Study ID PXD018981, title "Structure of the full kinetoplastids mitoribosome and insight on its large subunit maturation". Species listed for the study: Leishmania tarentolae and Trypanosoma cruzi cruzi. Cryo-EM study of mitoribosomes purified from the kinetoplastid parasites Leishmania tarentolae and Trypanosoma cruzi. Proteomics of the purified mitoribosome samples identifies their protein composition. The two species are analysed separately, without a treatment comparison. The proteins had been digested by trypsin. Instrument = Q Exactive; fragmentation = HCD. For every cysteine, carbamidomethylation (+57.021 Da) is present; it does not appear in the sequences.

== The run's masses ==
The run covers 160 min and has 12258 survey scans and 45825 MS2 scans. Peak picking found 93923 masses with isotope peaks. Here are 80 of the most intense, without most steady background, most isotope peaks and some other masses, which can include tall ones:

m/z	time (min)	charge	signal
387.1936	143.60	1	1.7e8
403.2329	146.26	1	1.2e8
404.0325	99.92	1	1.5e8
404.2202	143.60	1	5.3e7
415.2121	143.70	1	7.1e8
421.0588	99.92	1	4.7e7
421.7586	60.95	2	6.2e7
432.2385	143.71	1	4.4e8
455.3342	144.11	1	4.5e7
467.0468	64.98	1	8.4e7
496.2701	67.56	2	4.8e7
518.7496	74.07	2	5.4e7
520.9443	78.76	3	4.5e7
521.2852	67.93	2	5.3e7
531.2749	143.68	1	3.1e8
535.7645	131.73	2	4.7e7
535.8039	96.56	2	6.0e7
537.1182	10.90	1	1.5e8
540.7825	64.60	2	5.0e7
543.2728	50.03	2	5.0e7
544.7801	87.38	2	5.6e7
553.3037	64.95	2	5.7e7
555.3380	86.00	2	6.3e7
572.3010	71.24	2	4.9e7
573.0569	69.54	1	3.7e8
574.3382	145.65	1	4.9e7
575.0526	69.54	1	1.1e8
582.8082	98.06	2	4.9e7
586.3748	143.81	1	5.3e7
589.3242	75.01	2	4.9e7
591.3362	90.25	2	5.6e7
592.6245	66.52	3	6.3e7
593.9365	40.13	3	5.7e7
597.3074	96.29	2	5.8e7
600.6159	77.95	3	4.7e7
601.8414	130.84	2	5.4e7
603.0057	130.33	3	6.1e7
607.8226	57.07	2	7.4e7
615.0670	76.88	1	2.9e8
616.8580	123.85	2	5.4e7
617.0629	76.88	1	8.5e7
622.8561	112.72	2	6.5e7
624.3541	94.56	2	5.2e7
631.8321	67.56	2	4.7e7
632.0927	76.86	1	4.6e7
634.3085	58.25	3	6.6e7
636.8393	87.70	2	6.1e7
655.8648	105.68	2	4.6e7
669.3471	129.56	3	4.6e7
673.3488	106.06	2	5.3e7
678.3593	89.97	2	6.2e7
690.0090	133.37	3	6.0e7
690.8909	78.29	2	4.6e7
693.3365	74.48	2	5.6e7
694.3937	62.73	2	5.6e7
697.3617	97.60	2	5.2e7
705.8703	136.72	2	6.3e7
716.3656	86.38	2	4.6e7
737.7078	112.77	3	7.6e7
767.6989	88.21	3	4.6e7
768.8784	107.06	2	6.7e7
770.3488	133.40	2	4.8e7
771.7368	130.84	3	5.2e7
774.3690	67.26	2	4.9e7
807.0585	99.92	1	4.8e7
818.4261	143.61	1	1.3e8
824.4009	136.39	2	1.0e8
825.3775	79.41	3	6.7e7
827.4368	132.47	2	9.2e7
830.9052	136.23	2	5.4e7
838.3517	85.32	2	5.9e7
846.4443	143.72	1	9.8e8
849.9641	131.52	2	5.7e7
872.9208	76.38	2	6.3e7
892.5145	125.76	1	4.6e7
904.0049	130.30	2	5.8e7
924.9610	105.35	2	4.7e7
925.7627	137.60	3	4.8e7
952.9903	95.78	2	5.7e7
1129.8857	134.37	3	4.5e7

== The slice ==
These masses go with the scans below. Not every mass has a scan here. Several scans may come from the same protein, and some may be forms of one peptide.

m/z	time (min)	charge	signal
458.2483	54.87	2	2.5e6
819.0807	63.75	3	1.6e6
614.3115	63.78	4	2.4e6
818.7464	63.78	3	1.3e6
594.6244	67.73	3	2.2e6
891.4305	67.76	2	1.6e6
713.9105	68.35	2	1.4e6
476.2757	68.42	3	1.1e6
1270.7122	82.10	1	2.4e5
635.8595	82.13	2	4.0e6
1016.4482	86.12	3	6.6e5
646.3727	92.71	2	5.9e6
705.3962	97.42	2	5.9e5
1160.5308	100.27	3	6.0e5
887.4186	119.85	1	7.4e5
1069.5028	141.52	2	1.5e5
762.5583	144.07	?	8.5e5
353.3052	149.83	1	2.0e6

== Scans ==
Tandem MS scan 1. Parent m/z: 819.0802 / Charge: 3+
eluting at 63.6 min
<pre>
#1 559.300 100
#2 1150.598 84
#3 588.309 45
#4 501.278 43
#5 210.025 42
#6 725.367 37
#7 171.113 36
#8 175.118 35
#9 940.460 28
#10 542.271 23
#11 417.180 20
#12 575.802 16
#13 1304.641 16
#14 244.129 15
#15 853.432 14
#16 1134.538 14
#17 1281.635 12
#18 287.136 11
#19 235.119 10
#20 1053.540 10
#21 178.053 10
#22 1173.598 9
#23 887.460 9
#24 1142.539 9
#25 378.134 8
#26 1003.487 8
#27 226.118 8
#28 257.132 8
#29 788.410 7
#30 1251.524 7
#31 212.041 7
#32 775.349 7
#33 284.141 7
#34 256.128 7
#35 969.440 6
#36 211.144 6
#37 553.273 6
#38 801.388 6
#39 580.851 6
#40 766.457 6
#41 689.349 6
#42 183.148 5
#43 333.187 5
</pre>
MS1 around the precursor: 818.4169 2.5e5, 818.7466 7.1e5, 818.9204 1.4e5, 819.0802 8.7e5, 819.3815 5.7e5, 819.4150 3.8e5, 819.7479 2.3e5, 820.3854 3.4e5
Annotated peaks: 1150.598 [y11], 588.309 [y6], 501.278 [y5], 725.367 [y7], 171.113 [b2], 175.118 [y1], 940.460 [y9], 417.180 [b4], 575.802 [y11^2+], 1304.641 [b12], 244.129 [internal-DK], 853.432 [y8], 1281.635 [y12], 287.136 [internal-SAQ], 1053.540 [y10], 1173.598 [b11], 887.460 [b8], 284.141 [b3-H2O], 256.128 [internal-SPA], 211.144 [internal-PL], 183.148 [internal-PL-CO], 333.187 [y3]
ID: VAMDKKDVSAQMPLSQHSPAASR at M+1
Confidence in the match: 99%
Competing matches: none

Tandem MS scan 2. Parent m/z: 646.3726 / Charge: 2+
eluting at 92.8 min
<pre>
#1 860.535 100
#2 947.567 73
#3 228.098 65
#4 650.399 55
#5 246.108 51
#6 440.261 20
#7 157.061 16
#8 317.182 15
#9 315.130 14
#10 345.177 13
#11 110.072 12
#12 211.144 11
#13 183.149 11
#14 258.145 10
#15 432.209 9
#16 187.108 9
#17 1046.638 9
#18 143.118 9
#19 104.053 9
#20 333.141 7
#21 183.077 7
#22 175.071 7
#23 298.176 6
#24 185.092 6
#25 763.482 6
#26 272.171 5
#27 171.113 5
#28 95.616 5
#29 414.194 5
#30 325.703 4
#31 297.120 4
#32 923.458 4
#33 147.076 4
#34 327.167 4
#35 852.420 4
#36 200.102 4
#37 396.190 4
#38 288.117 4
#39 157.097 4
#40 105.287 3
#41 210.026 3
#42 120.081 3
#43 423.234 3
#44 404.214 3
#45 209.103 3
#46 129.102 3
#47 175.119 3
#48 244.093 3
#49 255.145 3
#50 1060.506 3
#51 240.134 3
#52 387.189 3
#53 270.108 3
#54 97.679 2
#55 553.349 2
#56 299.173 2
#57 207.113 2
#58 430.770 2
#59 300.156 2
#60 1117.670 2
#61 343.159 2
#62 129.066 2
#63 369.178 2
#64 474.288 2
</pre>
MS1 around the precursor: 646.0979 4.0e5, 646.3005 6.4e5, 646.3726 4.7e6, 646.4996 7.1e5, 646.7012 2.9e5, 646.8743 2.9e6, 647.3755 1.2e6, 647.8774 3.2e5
Annotated peaks: 860.535 [y8], 947.567 [y9], 228.098 [b3-H2O], 650.399 [y6], 246.108 [b3], 440.261 [y4], 157.061 [b2-H2O], 317.182 [a4], 345.177 [b4], 211.144 [internal-PL], 183.149 [internal-PL-CO], 258.145 [internal-SAV], 432.209 [b5], 187.108 [internal-VS], 1046.638 [y10], 143.118 [internal-AV-CO], 175.071 [b2], 298.176 [internal-SPL], 185.092 [internal-SP], 763.482 [y7], 272.171 [y2], 171.113 [internal-AV], 414.194 [b5-H2O], 325.703 [y6^2+], 147.076 [a2], 327.167 [b4-H2O], 157.097 [internal-SP-CO], 423.234 [y4-NH3], 404.214 [a5], 175.119 [y1], 255.145 [y2-NH3], 240.134 [internal-SAV-H2O], 553.349 [y5], 430.770 [y8^2+], 1117.670 [y11], 474.288 [y9^2+]
ID: SSAVSPLPLPAPR
Confidence in the match: 99%
Competing matches: none

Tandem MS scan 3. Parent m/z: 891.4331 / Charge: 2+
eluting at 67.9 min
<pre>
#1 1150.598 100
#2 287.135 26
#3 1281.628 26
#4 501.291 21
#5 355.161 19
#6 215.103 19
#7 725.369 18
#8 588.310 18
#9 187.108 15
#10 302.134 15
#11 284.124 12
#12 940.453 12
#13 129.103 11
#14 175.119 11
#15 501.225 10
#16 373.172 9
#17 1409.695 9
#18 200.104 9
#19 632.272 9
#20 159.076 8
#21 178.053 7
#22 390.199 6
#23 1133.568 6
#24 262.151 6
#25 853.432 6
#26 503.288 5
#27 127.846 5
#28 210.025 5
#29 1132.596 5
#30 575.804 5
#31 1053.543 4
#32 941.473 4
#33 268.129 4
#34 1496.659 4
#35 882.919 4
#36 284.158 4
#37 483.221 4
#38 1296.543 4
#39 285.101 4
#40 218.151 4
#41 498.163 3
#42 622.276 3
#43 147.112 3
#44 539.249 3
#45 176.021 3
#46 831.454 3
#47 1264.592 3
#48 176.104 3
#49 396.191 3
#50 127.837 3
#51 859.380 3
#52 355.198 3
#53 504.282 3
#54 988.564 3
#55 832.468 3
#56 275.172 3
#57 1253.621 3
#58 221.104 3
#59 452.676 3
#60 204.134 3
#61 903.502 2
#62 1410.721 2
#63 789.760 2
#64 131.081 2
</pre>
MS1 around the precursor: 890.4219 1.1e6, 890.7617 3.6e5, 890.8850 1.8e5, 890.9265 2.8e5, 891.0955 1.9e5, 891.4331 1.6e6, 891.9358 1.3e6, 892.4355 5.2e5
Annotated peaks: 1150.598 [y11], 287.135 [internal-SAQ], 1281.628 [y12], 355.161 [b4-H2O], 215.103 [b2], 725.369 [y7], 588.310 [y6], 187.108 [a2], 302.134 [b3], 284.124 [b3-H2O], 940.453 [y9], 175.119 [y1], 373.172 [b4], 1409.695 [y13], 200.104 [internal-AQ], 632.272 [b6], 159.076 [internal-SA], 1133.568 [y11-NH3], 262.151 [y2], 853.432 [y8], 575.804 [y11^2+], 1053.543 [y10], 882.919 [prec-NH3^2+], 483.221 [b5-H2O], 131.081 [internal-SA-CO]
ID: DVSAQMPLSQHSPAASR
Confidence in the match: 99%
Competing matches: none

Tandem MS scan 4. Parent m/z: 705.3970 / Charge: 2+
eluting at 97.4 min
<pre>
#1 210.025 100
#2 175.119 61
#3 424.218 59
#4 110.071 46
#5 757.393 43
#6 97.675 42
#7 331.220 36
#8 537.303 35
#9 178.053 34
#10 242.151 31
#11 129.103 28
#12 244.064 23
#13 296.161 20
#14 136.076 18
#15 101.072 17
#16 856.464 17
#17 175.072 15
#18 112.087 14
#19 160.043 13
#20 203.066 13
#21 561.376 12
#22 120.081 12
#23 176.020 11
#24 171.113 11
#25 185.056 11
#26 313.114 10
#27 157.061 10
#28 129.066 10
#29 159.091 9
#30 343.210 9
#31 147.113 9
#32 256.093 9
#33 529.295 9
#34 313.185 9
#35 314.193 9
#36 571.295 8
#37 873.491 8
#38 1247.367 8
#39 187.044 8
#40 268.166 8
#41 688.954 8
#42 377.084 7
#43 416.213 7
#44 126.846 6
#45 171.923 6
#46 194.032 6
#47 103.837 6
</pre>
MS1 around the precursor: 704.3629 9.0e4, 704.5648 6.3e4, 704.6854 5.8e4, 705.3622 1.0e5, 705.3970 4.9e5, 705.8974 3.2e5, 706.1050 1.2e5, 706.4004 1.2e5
Annotated peaks: 175.119 [y1], 424.218 [b4], 757.393 [y6-NH3], 331.220 [y2], 537.303 [b5], 296.161 [b3], 101.072 [Imm-Q], 856.464 [y7-NH3], 112.087 [Imm-R-NH3], 313.185 [internal-ALQ], 314.193 [y2-NH3], 571.295 [y4-NH3], 873.491 [y7], 268.166 [a3]
ID: (pyro)-QALQLVSVQERR
Confidence in the match: 90%
Competing matches: none

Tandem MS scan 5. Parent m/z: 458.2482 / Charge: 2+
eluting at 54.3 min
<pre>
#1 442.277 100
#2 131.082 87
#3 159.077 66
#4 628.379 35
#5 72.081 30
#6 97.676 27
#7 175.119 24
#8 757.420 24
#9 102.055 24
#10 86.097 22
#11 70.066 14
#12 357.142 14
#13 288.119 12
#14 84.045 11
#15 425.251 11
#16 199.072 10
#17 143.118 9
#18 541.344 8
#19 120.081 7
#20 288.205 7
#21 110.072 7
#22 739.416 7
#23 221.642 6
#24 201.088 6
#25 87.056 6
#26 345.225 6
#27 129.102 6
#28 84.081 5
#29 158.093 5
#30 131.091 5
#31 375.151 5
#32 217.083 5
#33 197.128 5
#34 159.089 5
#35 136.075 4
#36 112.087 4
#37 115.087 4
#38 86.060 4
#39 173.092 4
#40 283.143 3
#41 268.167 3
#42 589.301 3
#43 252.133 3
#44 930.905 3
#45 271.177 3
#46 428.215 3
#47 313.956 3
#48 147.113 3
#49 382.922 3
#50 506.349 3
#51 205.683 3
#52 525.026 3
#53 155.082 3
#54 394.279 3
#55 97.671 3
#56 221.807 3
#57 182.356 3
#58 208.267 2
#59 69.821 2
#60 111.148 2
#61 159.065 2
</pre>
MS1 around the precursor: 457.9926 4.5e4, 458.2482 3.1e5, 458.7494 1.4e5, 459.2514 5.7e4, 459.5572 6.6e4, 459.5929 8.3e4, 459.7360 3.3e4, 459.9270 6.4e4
Annotated peaks: 442.277 [y4], 131.082 [a2], 159.077 [b2], 628.379 [y6], 72.081 [Imm-V], 175.119 [y1], 757.420 [y7], 102.055 [Imm-E], 86.097 [Imm-L/I], 70.066 [Imm-P], 357.142 [b4-H2O], 288.119 [b3], 84.045 [Imm-E-H2O], 425.251 [y4-NH3], 199.072 [internal-ES-H2O], 541.344 [y5], 288.205 [y2], 739.416 [y7-H2O], 221.642 [y4^2+], 201.088 [internal-AE], 345.225 [y3], 158.093 [y1-NH3], 375.151 [b4], 217.083 [internal-ES], 197.128 [internal-VP], 112.087 [Imm-R-NH3], 173.092 [internal-AE-CO], 268.167 [internal-PGL], 271.177 [y5^2+], 155.082 [internal-PG]
ID: SAESVPGLR
Confidence in the match: 99%
Competing matches: none

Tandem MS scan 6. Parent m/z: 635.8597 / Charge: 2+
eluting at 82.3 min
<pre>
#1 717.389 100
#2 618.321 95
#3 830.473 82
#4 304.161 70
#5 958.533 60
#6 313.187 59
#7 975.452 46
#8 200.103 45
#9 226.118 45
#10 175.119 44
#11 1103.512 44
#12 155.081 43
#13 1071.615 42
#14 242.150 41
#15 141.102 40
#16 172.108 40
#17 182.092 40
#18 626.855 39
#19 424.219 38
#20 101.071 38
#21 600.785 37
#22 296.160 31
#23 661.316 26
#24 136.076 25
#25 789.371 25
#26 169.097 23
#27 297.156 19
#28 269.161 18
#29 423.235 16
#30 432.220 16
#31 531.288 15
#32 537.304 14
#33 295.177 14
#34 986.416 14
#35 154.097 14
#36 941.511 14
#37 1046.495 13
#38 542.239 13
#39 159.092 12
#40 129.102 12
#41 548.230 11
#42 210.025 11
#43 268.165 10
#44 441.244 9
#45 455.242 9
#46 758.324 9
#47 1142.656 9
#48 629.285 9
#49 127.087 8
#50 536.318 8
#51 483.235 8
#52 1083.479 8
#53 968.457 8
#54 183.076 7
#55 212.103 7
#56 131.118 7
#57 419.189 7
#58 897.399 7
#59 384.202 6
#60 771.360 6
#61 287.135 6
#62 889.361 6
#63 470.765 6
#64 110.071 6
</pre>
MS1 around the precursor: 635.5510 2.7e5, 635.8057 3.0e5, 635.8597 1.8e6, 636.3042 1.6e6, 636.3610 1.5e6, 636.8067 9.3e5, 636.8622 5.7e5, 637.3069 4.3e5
Annotated peaks: 717.389 [y6], 618.321 [y5], 830.473 [y7], 304.161 [y2], 958.533 [y8], 313.187 [b3], 200.103 [b2], 175.119 [y1], 1071.615 [y9], 242.150 [internal-LQ], 172.108 [a2], 182.092 [b2-H2O], 626.855 [prec-H2O^2+], 424.219 [b4-NH3], 101.071 [a1], 296.160 [b3-NH3], 423.235 [b4-H2O], 432.220 [y3], 531.288 [y4], 537.304 [b5-NH3], 295.177 [b3-H2O], 941.511 [y8-NH3], 441.244 [b4], 1142.656 [y10], 183.076 [b2-NH3], 287.135 [y2-NH3], 470.765 [y8-H2O^2+]
ID: QALQLVSVQER
Confidence in the match: 99%
Competing matches: none
Further peaks fit a co-eluting peptide: APGGPGSPVKGPGYYAPPMEGEHMR [z=4] - 169.097 [b2], 226.118 [b3], 629.285 [y5], 758.324 [y6], 889.361 [y7], 986.416 [y8]

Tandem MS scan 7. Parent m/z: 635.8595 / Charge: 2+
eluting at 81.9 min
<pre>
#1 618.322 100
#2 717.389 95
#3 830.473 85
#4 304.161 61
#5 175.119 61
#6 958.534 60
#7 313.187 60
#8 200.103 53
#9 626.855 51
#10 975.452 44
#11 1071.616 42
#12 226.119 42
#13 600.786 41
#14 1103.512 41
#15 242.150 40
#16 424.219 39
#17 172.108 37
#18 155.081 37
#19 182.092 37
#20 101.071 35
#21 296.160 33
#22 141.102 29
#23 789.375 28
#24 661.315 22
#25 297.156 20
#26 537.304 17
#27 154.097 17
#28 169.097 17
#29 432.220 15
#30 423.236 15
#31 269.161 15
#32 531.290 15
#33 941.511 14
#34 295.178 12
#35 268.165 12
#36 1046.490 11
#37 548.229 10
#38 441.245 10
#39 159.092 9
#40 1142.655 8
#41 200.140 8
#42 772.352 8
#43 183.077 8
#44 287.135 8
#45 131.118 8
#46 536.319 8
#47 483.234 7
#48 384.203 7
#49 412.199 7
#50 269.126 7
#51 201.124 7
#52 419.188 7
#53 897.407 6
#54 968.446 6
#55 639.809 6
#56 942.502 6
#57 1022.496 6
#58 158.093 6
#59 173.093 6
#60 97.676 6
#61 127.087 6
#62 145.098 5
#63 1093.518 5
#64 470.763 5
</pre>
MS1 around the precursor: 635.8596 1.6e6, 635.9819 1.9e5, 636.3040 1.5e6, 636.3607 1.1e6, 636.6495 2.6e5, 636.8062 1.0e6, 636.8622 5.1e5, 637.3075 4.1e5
The same precursor as scan 6 and at about the same time. The peaks in common include that scan's y3, y4, y5, y6, y7, y8, y9 and y10.
Annotated peaks: 618.322 [y5], 717.389 [y6], 830.473 [y7], 304.161 [y2], 175.119 [y1], 958.534 [y8], 313.187 [b3], 200.103 [b2], 626.855 [prec-H2O^2+], 1071.616 [y9], 242.150 [internal-LQ], 424.219 [b4-NH3], 172.108 [a2], 182.092 [b2-H2O], 101.071 [a1], 296.160 [b3-NH3], 537.304 [b5-NH3], 432.220 [y3], 423.236 [b4-H2O], 531.290 [y4], 941.511 [y8-NH3], 295.178 [b3-H2O], 441.245 [b4], 1142.655 [y10], 183.077 [b2-NH3], 287.135 [y2-NH3], 158.093 [y1-NH3], 470.763 [y8-H2O^2+]
ID: QALQLVSVQER
Confidence in the match: 99%
Competing matches: none

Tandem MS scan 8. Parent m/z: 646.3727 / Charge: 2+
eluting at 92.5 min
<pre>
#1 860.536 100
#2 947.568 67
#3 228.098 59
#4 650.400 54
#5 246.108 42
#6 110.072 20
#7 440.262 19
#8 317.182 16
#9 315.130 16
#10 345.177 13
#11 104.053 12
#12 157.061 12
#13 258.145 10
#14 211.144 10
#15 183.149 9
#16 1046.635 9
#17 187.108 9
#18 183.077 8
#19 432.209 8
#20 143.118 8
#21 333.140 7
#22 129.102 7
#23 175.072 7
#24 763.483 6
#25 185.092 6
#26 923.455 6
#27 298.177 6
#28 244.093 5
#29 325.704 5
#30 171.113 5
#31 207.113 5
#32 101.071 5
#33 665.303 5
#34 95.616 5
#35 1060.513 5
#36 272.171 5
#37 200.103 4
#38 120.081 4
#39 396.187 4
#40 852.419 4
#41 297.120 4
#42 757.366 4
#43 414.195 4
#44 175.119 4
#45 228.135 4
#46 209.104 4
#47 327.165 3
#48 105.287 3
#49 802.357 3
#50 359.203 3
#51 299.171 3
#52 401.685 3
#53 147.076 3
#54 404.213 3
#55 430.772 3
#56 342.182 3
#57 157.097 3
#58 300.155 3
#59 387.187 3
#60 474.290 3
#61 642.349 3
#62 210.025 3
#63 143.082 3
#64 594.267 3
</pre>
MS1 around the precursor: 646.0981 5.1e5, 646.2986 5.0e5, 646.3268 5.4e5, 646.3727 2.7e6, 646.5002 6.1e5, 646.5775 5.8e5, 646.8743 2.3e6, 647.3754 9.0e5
Same precursor as scan 2 and at about the same time. Recurring here: that scan's y6, y6^2+, y7, y8, y8^2+, y9, y9^2+ and y10.
Annotated peaks: 860.536 [y8], 947.568 [y9], 228.098 [b3-H2O], 650.400 [y6], 246.108 [b3], 440.262 [y4], 317.182 [a4], 345.177 [b4], 157.061 [b2-H2O], 258.145 [internal-SAV], 211.144 [internal-PL], 183.149 [internal-PL-CO], 1046.635 [y10], 187.108 [internal-VS], 432.209 [b5], 143.118 [internal-AV-CO], 175.072 [b2], 763.483 [y7], 185.092 [internal-SP], 298.177 [internal-SPL], 325.704 [y6^2+], 171.113 [internal-AV], 272.171 [y2], 414.195 [b5-H2O], 175.119 [y1], 327.165 [b4-H2O], 147.076 [a2], 404.213 [a5], 430.772 [y8^2+], 157.097 [internal-SP-CO], 474.290 [y9^2+], 642.349 [b7]
ID: SSAVSPLPLPAPR
Confidence in the match: 99%
Competing matches: none

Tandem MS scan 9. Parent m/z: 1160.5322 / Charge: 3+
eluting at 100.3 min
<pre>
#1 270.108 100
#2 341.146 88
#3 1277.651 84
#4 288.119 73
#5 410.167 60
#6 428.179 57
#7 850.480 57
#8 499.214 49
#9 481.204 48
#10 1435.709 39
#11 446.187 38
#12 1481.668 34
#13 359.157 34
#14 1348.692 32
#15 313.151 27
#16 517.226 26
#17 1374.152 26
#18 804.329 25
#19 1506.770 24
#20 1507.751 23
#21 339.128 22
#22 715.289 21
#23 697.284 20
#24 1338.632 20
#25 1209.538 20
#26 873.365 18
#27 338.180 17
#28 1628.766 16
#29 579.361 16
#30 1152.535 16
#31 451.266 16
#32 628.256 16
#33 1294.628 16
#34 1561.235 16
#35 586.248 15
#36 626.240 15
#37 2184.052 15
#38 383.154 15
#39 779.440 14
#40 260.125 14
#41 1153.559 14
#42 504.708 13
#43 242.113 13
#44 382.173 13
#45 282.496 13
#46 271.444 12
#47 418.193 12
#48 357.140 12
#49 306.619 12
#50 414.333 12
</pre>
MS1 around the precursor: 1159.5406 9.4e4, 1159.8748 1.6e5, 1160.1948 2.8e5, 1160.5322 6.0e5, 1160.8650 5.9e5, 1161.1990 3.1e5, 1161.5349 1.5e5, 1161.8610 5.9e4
Annotated peaks: 270.108 [b3-H2O], 341.146 [b4-H2O], 1277.651 [y11], 288.119 [b3], 428.179 [b5-H2O], 850.480 [y7], 499.214 [b6-H2O], 1435.709 [y13], 446.187 [b5], 1481.668 [y30^2+], 359.157 [b4], 1348.692 [y12], 313.151 [internal-PNT], 517.226 [b6], 804.329 [b9], 1506.770 [y14], 715.289 [b8-H2O], 1209.538 [y24^2+], 873.365 [b10-H2O], 338.180 [y2], 579.361 [y4], 451.266 [y3], 1294.628 [y26^2+], 586.248 [b7-H2O], 779.440 [y6], 260.125 [a3], 418.193 [a5]
ID: DATASASEASGLDGTGGGSGWHASAPNTDAAEKLYR at M+1
Confidence in the match: 90%
Competing matches: none

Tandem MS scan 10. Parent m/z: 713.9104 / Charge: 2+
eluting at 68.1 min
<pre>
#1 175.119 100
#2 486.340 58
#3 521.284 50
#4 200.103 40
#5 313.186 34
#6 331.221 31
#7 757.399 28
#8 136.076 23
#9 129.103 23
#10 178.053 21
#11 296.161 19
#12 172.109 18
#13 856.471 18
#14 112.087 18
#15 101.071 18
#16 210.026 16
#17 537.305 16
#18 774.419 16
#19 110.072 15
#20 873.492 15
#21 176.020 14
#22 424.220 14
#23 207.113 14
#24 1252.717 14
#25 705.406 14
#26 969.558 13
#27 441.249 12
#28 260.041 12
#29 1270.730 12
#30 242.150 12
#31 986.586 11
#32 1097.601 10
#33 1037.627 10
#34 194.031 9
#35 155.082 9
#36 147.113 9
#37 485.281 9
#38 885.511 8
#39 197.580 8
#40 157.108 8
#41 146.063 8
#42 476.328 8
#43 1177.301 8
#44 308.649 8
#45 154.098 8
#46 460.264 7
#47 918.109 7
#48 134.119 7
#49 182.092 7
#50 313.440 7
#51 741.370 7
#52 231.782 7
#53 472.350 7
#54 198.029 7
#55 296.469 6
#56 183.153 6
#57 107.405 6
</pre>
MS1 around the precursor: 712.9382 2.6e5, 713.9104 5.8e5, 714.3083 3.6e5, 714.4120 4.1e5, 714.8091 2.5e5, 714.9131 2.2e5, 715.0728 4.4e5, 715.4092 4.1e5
Relative to scan 4, this peptide measures about 17.03 Da heavier. Recurring here: scan 4's y1, y2 and y7. Shifted by that mass: that scan's b3 to 313.186, b4 to 441.249.
Annotated peaks: 175.119 [y1], 200.103 [b2], 313.186 [b3], 331.221 [y2], 757.399 [y6-NH3], 296.161 [b3-NH3], 172.109 [a2], 856.471 [y7-NH3], 112.087 [Imm-R-NH3], 101.071 [a1], 537.305 [b5-NH3], 774.419 [y6], 873.492 [y7], 424.220 [b4-NH3], 1252.717 [b11], 705.406 [prec-NH3^2+], 969.558 [y8-NH3], 441.249 [b4], 242.150 [internal-LQ], 986.586 [y8], 1097.601 [y9-NH3], 485.281 [y8-NH3^2+], 157.108 [y1-H2O], 460.264 [y3], 182.092 [b2-H2O]
ID: QALQLVSVQERR
Confidence in the match: 99%
Competing matches: none

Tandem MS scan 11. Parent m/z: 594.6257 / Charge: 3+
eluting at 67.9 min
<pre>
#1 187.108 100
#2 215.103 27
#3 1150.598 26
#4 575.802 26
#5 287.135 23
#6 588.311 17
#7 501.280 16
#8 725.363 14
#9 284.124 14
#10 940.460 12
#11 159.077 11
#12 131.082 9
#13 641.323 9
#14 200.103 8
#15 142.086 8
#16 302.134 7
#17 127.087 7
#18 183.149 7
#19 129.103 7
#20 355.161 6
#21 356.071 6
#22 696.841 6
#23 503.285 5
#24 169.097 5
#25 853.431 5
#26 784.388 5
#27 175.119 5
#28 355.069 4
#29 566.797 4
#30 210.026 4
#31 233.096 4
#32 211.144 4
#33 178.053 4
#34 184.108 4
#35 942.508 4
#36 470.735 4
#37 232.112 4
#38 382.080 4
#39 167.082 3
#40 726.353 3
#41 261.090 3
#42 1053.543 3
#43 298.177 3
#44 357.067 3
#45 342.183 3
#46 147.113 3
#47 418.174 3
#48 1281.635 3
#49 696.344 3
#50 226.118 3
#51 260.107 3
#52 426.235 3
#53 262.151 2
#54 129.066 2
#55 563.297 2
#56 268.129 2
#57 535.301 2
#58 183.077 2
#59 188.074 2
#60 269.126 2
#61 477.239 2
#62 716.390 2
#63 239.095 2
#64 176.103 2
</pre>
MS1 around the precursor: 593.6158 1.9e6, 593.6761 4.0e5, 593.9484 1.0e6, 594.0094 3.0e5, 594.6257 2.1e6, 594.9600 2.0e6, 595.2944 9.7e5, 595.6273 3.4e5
The same neutral mass as scan 3, in a different charge state and at about the same time. Shared peaks include scan 3's y6, y7, y8, y9, y10, y11, y11^2+ and y12.
Annotated peaks: 187.108 [a2], 215.103 [b2], 1150.598 [y11], 575.802 [y11^2+], 287.135 [internal-SAQ], 588.311 [y6], 501.280 [y5], 725.363 [y7], 284.124 [b3-H2O], 940.460 [y9], 159.077 [internal-SA], 131.082 [internal-SA-CO], 641.323 [y12^2+], 200.103 [internal-AQ], 302.134 [b3], 183.149 [internal-PL-CO], 355.161 [b4-H2O], 696.841 [y13-NH3^2+], 169.097 [internal-PA], 853.431 [y8], 784.388 [y15^2+], 175.119 [y1], 566.797 [y11-H2O^2+], 211.144 [internal-PL], 470.735 [y9^2+], 232.112 [internal-QM-CO], 1053.543 [y10], 298.177 [internal-PLS], 342.183 [internal-MPL], 418.174 [internal-SAQM], 1281.635 [y12], 696.344 [y13-H2O^2+], 260.107 [internal-QM], 426.235 [internal-PLSQ], 262.151 [y2], 563.297 [internal-PLSQH], 269.126 [internal-SAQ-H2O]
ID: DVSAQMPLSQHSPAASR
Confidence in the match: 99%
Competing matches: none

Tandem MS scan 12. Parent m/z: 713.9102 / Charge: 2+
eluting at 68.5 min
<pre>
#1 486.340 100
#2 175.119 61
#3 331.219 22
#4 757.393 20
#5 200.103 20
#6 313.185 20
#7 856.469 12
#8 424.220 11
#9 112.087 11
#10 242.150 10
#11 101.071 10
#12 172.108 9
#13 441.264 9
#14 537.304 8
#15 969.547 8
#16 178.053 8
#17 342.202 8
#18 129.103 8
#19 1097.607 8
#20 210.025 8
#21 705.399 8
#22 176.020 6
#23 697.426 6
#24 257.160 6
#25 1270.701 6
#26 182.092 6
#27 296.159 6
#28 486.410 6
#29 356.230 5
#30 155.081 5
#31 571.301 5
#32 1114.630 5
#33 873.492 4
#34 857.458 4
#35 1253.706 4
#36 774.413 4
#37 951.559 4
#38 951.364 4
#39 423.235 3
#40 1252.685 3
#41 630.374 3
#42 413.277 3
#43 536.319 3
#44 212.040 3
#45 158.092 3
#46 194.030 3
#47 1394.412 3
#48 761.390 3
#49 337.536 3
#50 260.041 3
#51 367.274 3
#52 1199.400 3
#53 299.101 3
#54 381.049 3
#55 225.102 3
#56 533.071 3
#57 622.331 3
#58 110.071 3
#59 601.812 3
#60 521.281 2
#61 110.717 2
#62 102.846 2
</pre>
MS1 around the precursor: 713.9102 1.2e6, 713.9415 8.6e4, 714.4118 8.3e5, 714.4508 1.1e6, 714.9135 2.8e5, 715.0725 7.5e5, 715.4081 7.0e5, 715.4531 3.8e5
The same precursor as scan 10 and at about the same time. Shared peaks include that scan's b2, b3, y1, y2, y6 and y7.
Annotated peaks: 175.119 [y1], 331.219 [y2], 757.393 [y6-NH3], 200.103 [b2], 313.185 [b3], 856.469 [y7-NH3], 424.220 [b4-NH3], 112.087 [Imm-R-NH3], 242.150 [internal-LQ], 101.071 [a1], 172.108 [a2], 537.304 [b5-NH3], 969.547 [y8-NH3], 1097.607 [y9-NH3], 705.399 [prec-NH3^2+], 182.092 [b2-H2O], 296.159 [b3-NH3], 571.301 [y4-NH3], 1114.630 [y9], 873.492 [y7], 774.413 [y6], 423.235 [b4-H2O], 1252.685 [b11], 536.319 [b5-H2O], 158.092 [y1-NH3]
ID: QALQLVSVQERR
Confidence in the match: 99%
Competing matches: none

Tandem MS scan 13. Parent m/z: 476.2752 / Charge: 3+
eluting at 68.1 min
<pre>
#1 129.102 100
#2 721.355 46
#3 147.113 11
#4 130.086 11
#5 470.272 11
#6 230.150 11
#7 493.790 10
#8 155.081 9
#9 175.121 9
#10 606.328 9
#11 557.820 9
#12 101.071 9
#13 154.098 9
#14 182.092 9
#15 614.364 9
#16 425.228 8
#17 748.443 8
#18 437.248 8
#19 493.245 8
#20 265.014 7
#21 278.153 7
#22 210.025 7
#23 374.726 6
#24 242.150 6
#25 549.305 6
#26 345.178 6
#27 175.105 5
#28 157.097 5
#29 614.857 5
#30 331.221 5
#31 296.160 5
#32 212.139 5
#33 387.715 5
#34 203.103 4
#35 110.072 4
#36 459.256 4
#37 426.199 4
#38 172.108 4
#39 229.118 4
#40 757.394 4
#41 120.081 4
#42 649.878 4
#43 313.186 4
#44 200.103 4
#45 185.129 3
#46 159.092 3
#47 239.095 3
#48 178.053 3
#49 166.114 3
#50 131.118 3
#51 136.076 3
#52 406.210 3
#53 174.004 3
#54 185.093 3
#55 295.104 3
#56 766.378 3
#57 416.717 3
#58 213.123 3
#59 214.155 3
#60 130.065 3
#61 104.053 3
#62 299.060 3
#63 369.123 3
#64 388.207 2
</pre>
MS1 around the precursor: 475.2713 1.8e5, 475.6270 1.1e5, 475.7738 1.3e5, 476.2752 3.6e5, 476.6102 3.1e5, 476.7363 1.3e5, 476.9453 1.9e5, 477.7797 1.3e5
The same neutral mass as scan 12, in a different charge state and at about the same time. Shared peaks include that scan's b2, b3, y1 and y2.
Annotated peaks: 470.272 [prec-H2O^3+], 493.790 [y8^2+], 175.121 [y1], 557.820 [y9^2+], 101.071 [a1], 182.092 [b2-H2O], 614.364 [y10^2+], 437.248 [y7^2+], 549.305 [y9-NH3^2+], 331.221 [y2], 296.160 [b3-NH3], 387.715 [y6^2+], 172.108 [a2], 757.394 [y6-NH3], 649.878 [y11^2+], 313.186 [b3], 200.103 [b2], 166.114 [y2^2+]
ID: QALQLVSVQERR
Confidence in the match: 99%
Competing matches: none

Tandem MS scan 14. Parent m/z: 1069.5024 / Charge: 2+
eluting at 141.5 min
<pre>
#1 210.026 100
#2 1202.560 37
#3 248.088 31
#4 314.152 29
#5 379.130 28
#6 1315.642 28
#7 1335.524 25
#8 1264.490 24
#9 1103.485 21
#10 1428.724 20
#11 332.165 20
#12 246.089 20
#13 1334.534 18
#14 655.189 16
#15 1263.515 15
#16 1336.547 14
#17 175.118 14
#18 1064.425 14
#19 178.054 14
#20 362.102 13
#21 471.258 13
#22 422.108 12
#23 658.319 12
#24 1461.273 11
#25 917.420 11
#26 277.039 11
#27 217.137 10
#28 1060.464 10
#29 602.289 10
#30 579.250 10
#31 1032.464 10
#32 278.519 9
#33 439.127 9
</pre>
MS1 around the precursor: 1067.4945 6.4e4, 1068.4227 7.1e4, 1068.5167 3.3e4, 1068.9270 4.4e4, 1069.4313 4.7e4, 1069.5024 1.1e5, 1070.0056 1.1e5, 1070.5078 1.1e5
Annotated peaks: 1202.560 [b12], 248.088 [y2], 314.152 [internal-LMS-H2O], 379.130 [y3], 1315.642 [b13], 1103.485 [b11], 1428.724 [b14], 332.165 [internal-LMS], 362.102 [y3-NH3], 658.319 [b13^2+], 917.420 [b9], 579.250 [y5], 1032.464 [b10]
ID: SSADAEDKLDAVLLMSLMND
Confidence in the match: 90%
Competing matches: none

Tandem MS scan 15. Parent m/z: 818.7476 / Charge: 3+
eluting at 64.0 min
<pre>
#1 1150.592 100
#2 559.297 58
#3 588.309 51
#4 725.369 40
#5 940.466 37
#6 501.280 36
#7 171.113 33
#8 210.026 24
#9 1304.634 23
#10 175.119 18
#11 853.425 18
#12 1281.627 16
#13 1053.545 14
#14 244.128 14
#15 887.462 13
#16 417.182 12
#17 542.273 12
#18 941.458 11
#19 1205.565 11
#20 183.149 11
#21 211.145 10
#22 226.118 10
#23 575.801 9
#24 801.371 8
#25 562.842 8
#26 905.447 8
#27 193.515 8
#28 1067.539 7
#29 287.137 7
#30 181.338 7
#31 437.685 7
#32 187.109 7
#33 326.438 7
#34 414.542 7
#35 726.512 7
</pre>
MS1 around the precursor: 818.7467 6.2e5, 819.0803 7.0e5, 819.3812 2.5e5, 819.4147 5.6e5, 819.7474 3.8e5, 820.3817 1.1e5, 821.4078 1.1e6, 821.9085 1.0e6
Compared with scan 11, the neutral mass is about 672.37 Da heavier. The peaks in common include that scan's y6, y7, y8, y9, y10, y11, y11^2+ and y12. Shifted by that mass: scan 11's b2 to 887.462 (b8 here).
Annotated peaks: 1150.592 [y11], 588.309 [y6], 725.369 [y7], 940.466 [y9], 501.280 [y5], 171.113 [b2], 1304.634 [b12], 175.119 [y1], 853.425 [y8], 1281.627 [y12], 1053.545 [y10], 244.128 [internal-DK], 887.462 [b8], 417.182 [b4], 183.149 [internal-PL-CO], 211.145 [internal-PL], 575.801 [y11^2+], 287.137 [internal-SAQ], 187.109 [internal-VS]
ID: VAMDKKDVSAQMPLSQHSPAASR
Confidence in the match: 99%
Competing matches: none

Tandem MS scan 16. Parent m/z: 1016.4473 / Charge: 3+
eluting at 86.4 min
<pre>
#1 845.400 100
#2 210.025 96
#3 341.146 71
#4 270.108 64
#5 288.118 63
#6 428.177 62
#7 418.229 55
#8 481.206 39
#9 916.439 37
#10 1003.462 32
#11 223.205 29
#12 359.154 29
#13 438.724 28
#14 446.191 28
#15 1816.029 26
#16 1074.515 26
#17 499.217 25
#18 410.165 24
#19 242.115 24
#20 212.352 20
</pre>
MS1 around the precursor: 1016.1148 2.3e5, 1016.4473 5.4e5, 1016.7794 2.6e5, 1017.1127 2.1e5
Annotated peaks: 845.400 [y8], 341.146 [b4-H2O], 270.108 [b3-H2O], 288.118 [b3], 428.177 [b5-H2O], 418.229 [y4], 916.439 [y9], 1003.462 [y10], 359.154 [b4], 446.191 [b5], 1074.515 [y11], 499.217 [b6-H2O]
ID: DATASASEASGLDGTGGGSGWHASAPNTDAAEK at M+1
Confidence in the match: 90%
Competing matches: none

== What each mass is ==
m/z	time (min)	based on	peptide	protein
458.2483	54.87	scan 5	SAESVPGLR	Pentacotripeptide-repeat region of PRORP domain-containing protein (A0A640KFG6)
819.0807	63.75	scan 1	VAMDKKDVSAQMPLSQHSPAASR at M+1	Pentacotripeptide-repeat region of PRORP domain-containing protein (A0A640KFG6)
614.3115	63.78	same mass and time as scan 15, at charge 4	VAMDKKDVSAQMPLSQHSPAASR	Pentacotripeptide-repeat region of PRORP domain-containing protein (A0A640KFG6)
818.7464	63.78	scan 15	VAMDKKDVSAQMPLSQHSPAASR	Pentacotripeptide-repeat region of PRORP domain-containing protein (A0A640KFG6)
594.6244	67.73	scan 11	DVSAQMPLSQHSPAASR	Pentacotripeptide-repeat region of PRORP domain-containing protein (A0A640KFG6)
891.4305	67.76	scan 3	DVSAQMPLSQHSPAASR	Pentacotripeptide-repeat region of PRORP domain-containing protein (A0A640KFG6)
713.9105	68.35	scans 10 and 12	QALQLVSVQERR	Pentacotripeptide-repeat region of PRORP domain-containing protein (A0A640KFG6)
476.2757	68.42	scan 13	QALQLVSVQERR	Pentacotripeptide-repeat region of PRORP domain-containing protein (A0A640KFG6)
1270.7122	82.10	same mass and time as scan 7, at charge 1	QALQLVSVQER	Pentacotripeptide-repeat region of PRORP domain-containing protein (A0A640KFG6)
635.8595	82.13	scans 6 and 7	QALQLVSVQER	Pentacotripeptide-repeat region of PRORP domain-containing protein (A0A640KFG6)
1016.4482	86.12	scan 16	DATASASEASGLDGTGGGSGWHASAPNTDAAEK at M+1	Pentacotripeptide-repeat region of PRORP domain-containing protein (A0A640KFG6)
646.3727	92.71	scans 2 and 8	SSAVSPLPLPAPR	Pentacotripeptide-repeat region of PRORP domain-containing protein (A0A640KFG6)
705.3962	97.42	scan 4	(pyro)-QALQLVSVQERR	Pentacotripeptide-repeat region of PRORP domain-containing protein (A0A640KFG6)
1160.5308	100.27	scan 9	DATASASEASGLDGTGGGSGWHASAPNTDAAEKLYR at M+1	Pentacotripeptide-repeat region of PRORP domain-containing protein (A0A640KFG6)
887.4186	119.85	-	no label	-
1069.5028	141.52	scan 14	SSADAEDKLDAVLLMSLMND	Pentacotripeptide-repeat region of PRORP domain-containing protein (A0A640KFG6)
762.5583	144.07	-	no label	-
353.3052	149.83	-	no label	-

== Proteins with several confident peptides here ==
- Scans 1, 2, 3, 4, 5, 6, 7, 8, 9, 10, 11, 12, 13, 14, 15 and 16: 9 peptides of Pentacotripeptide-repeat region of PRORP domain-containing protein (LtaPh_1809200, A0A640KFG6). These scans cover residues 894-902, 969-1016 and 1037-1092 of its 1092 residues.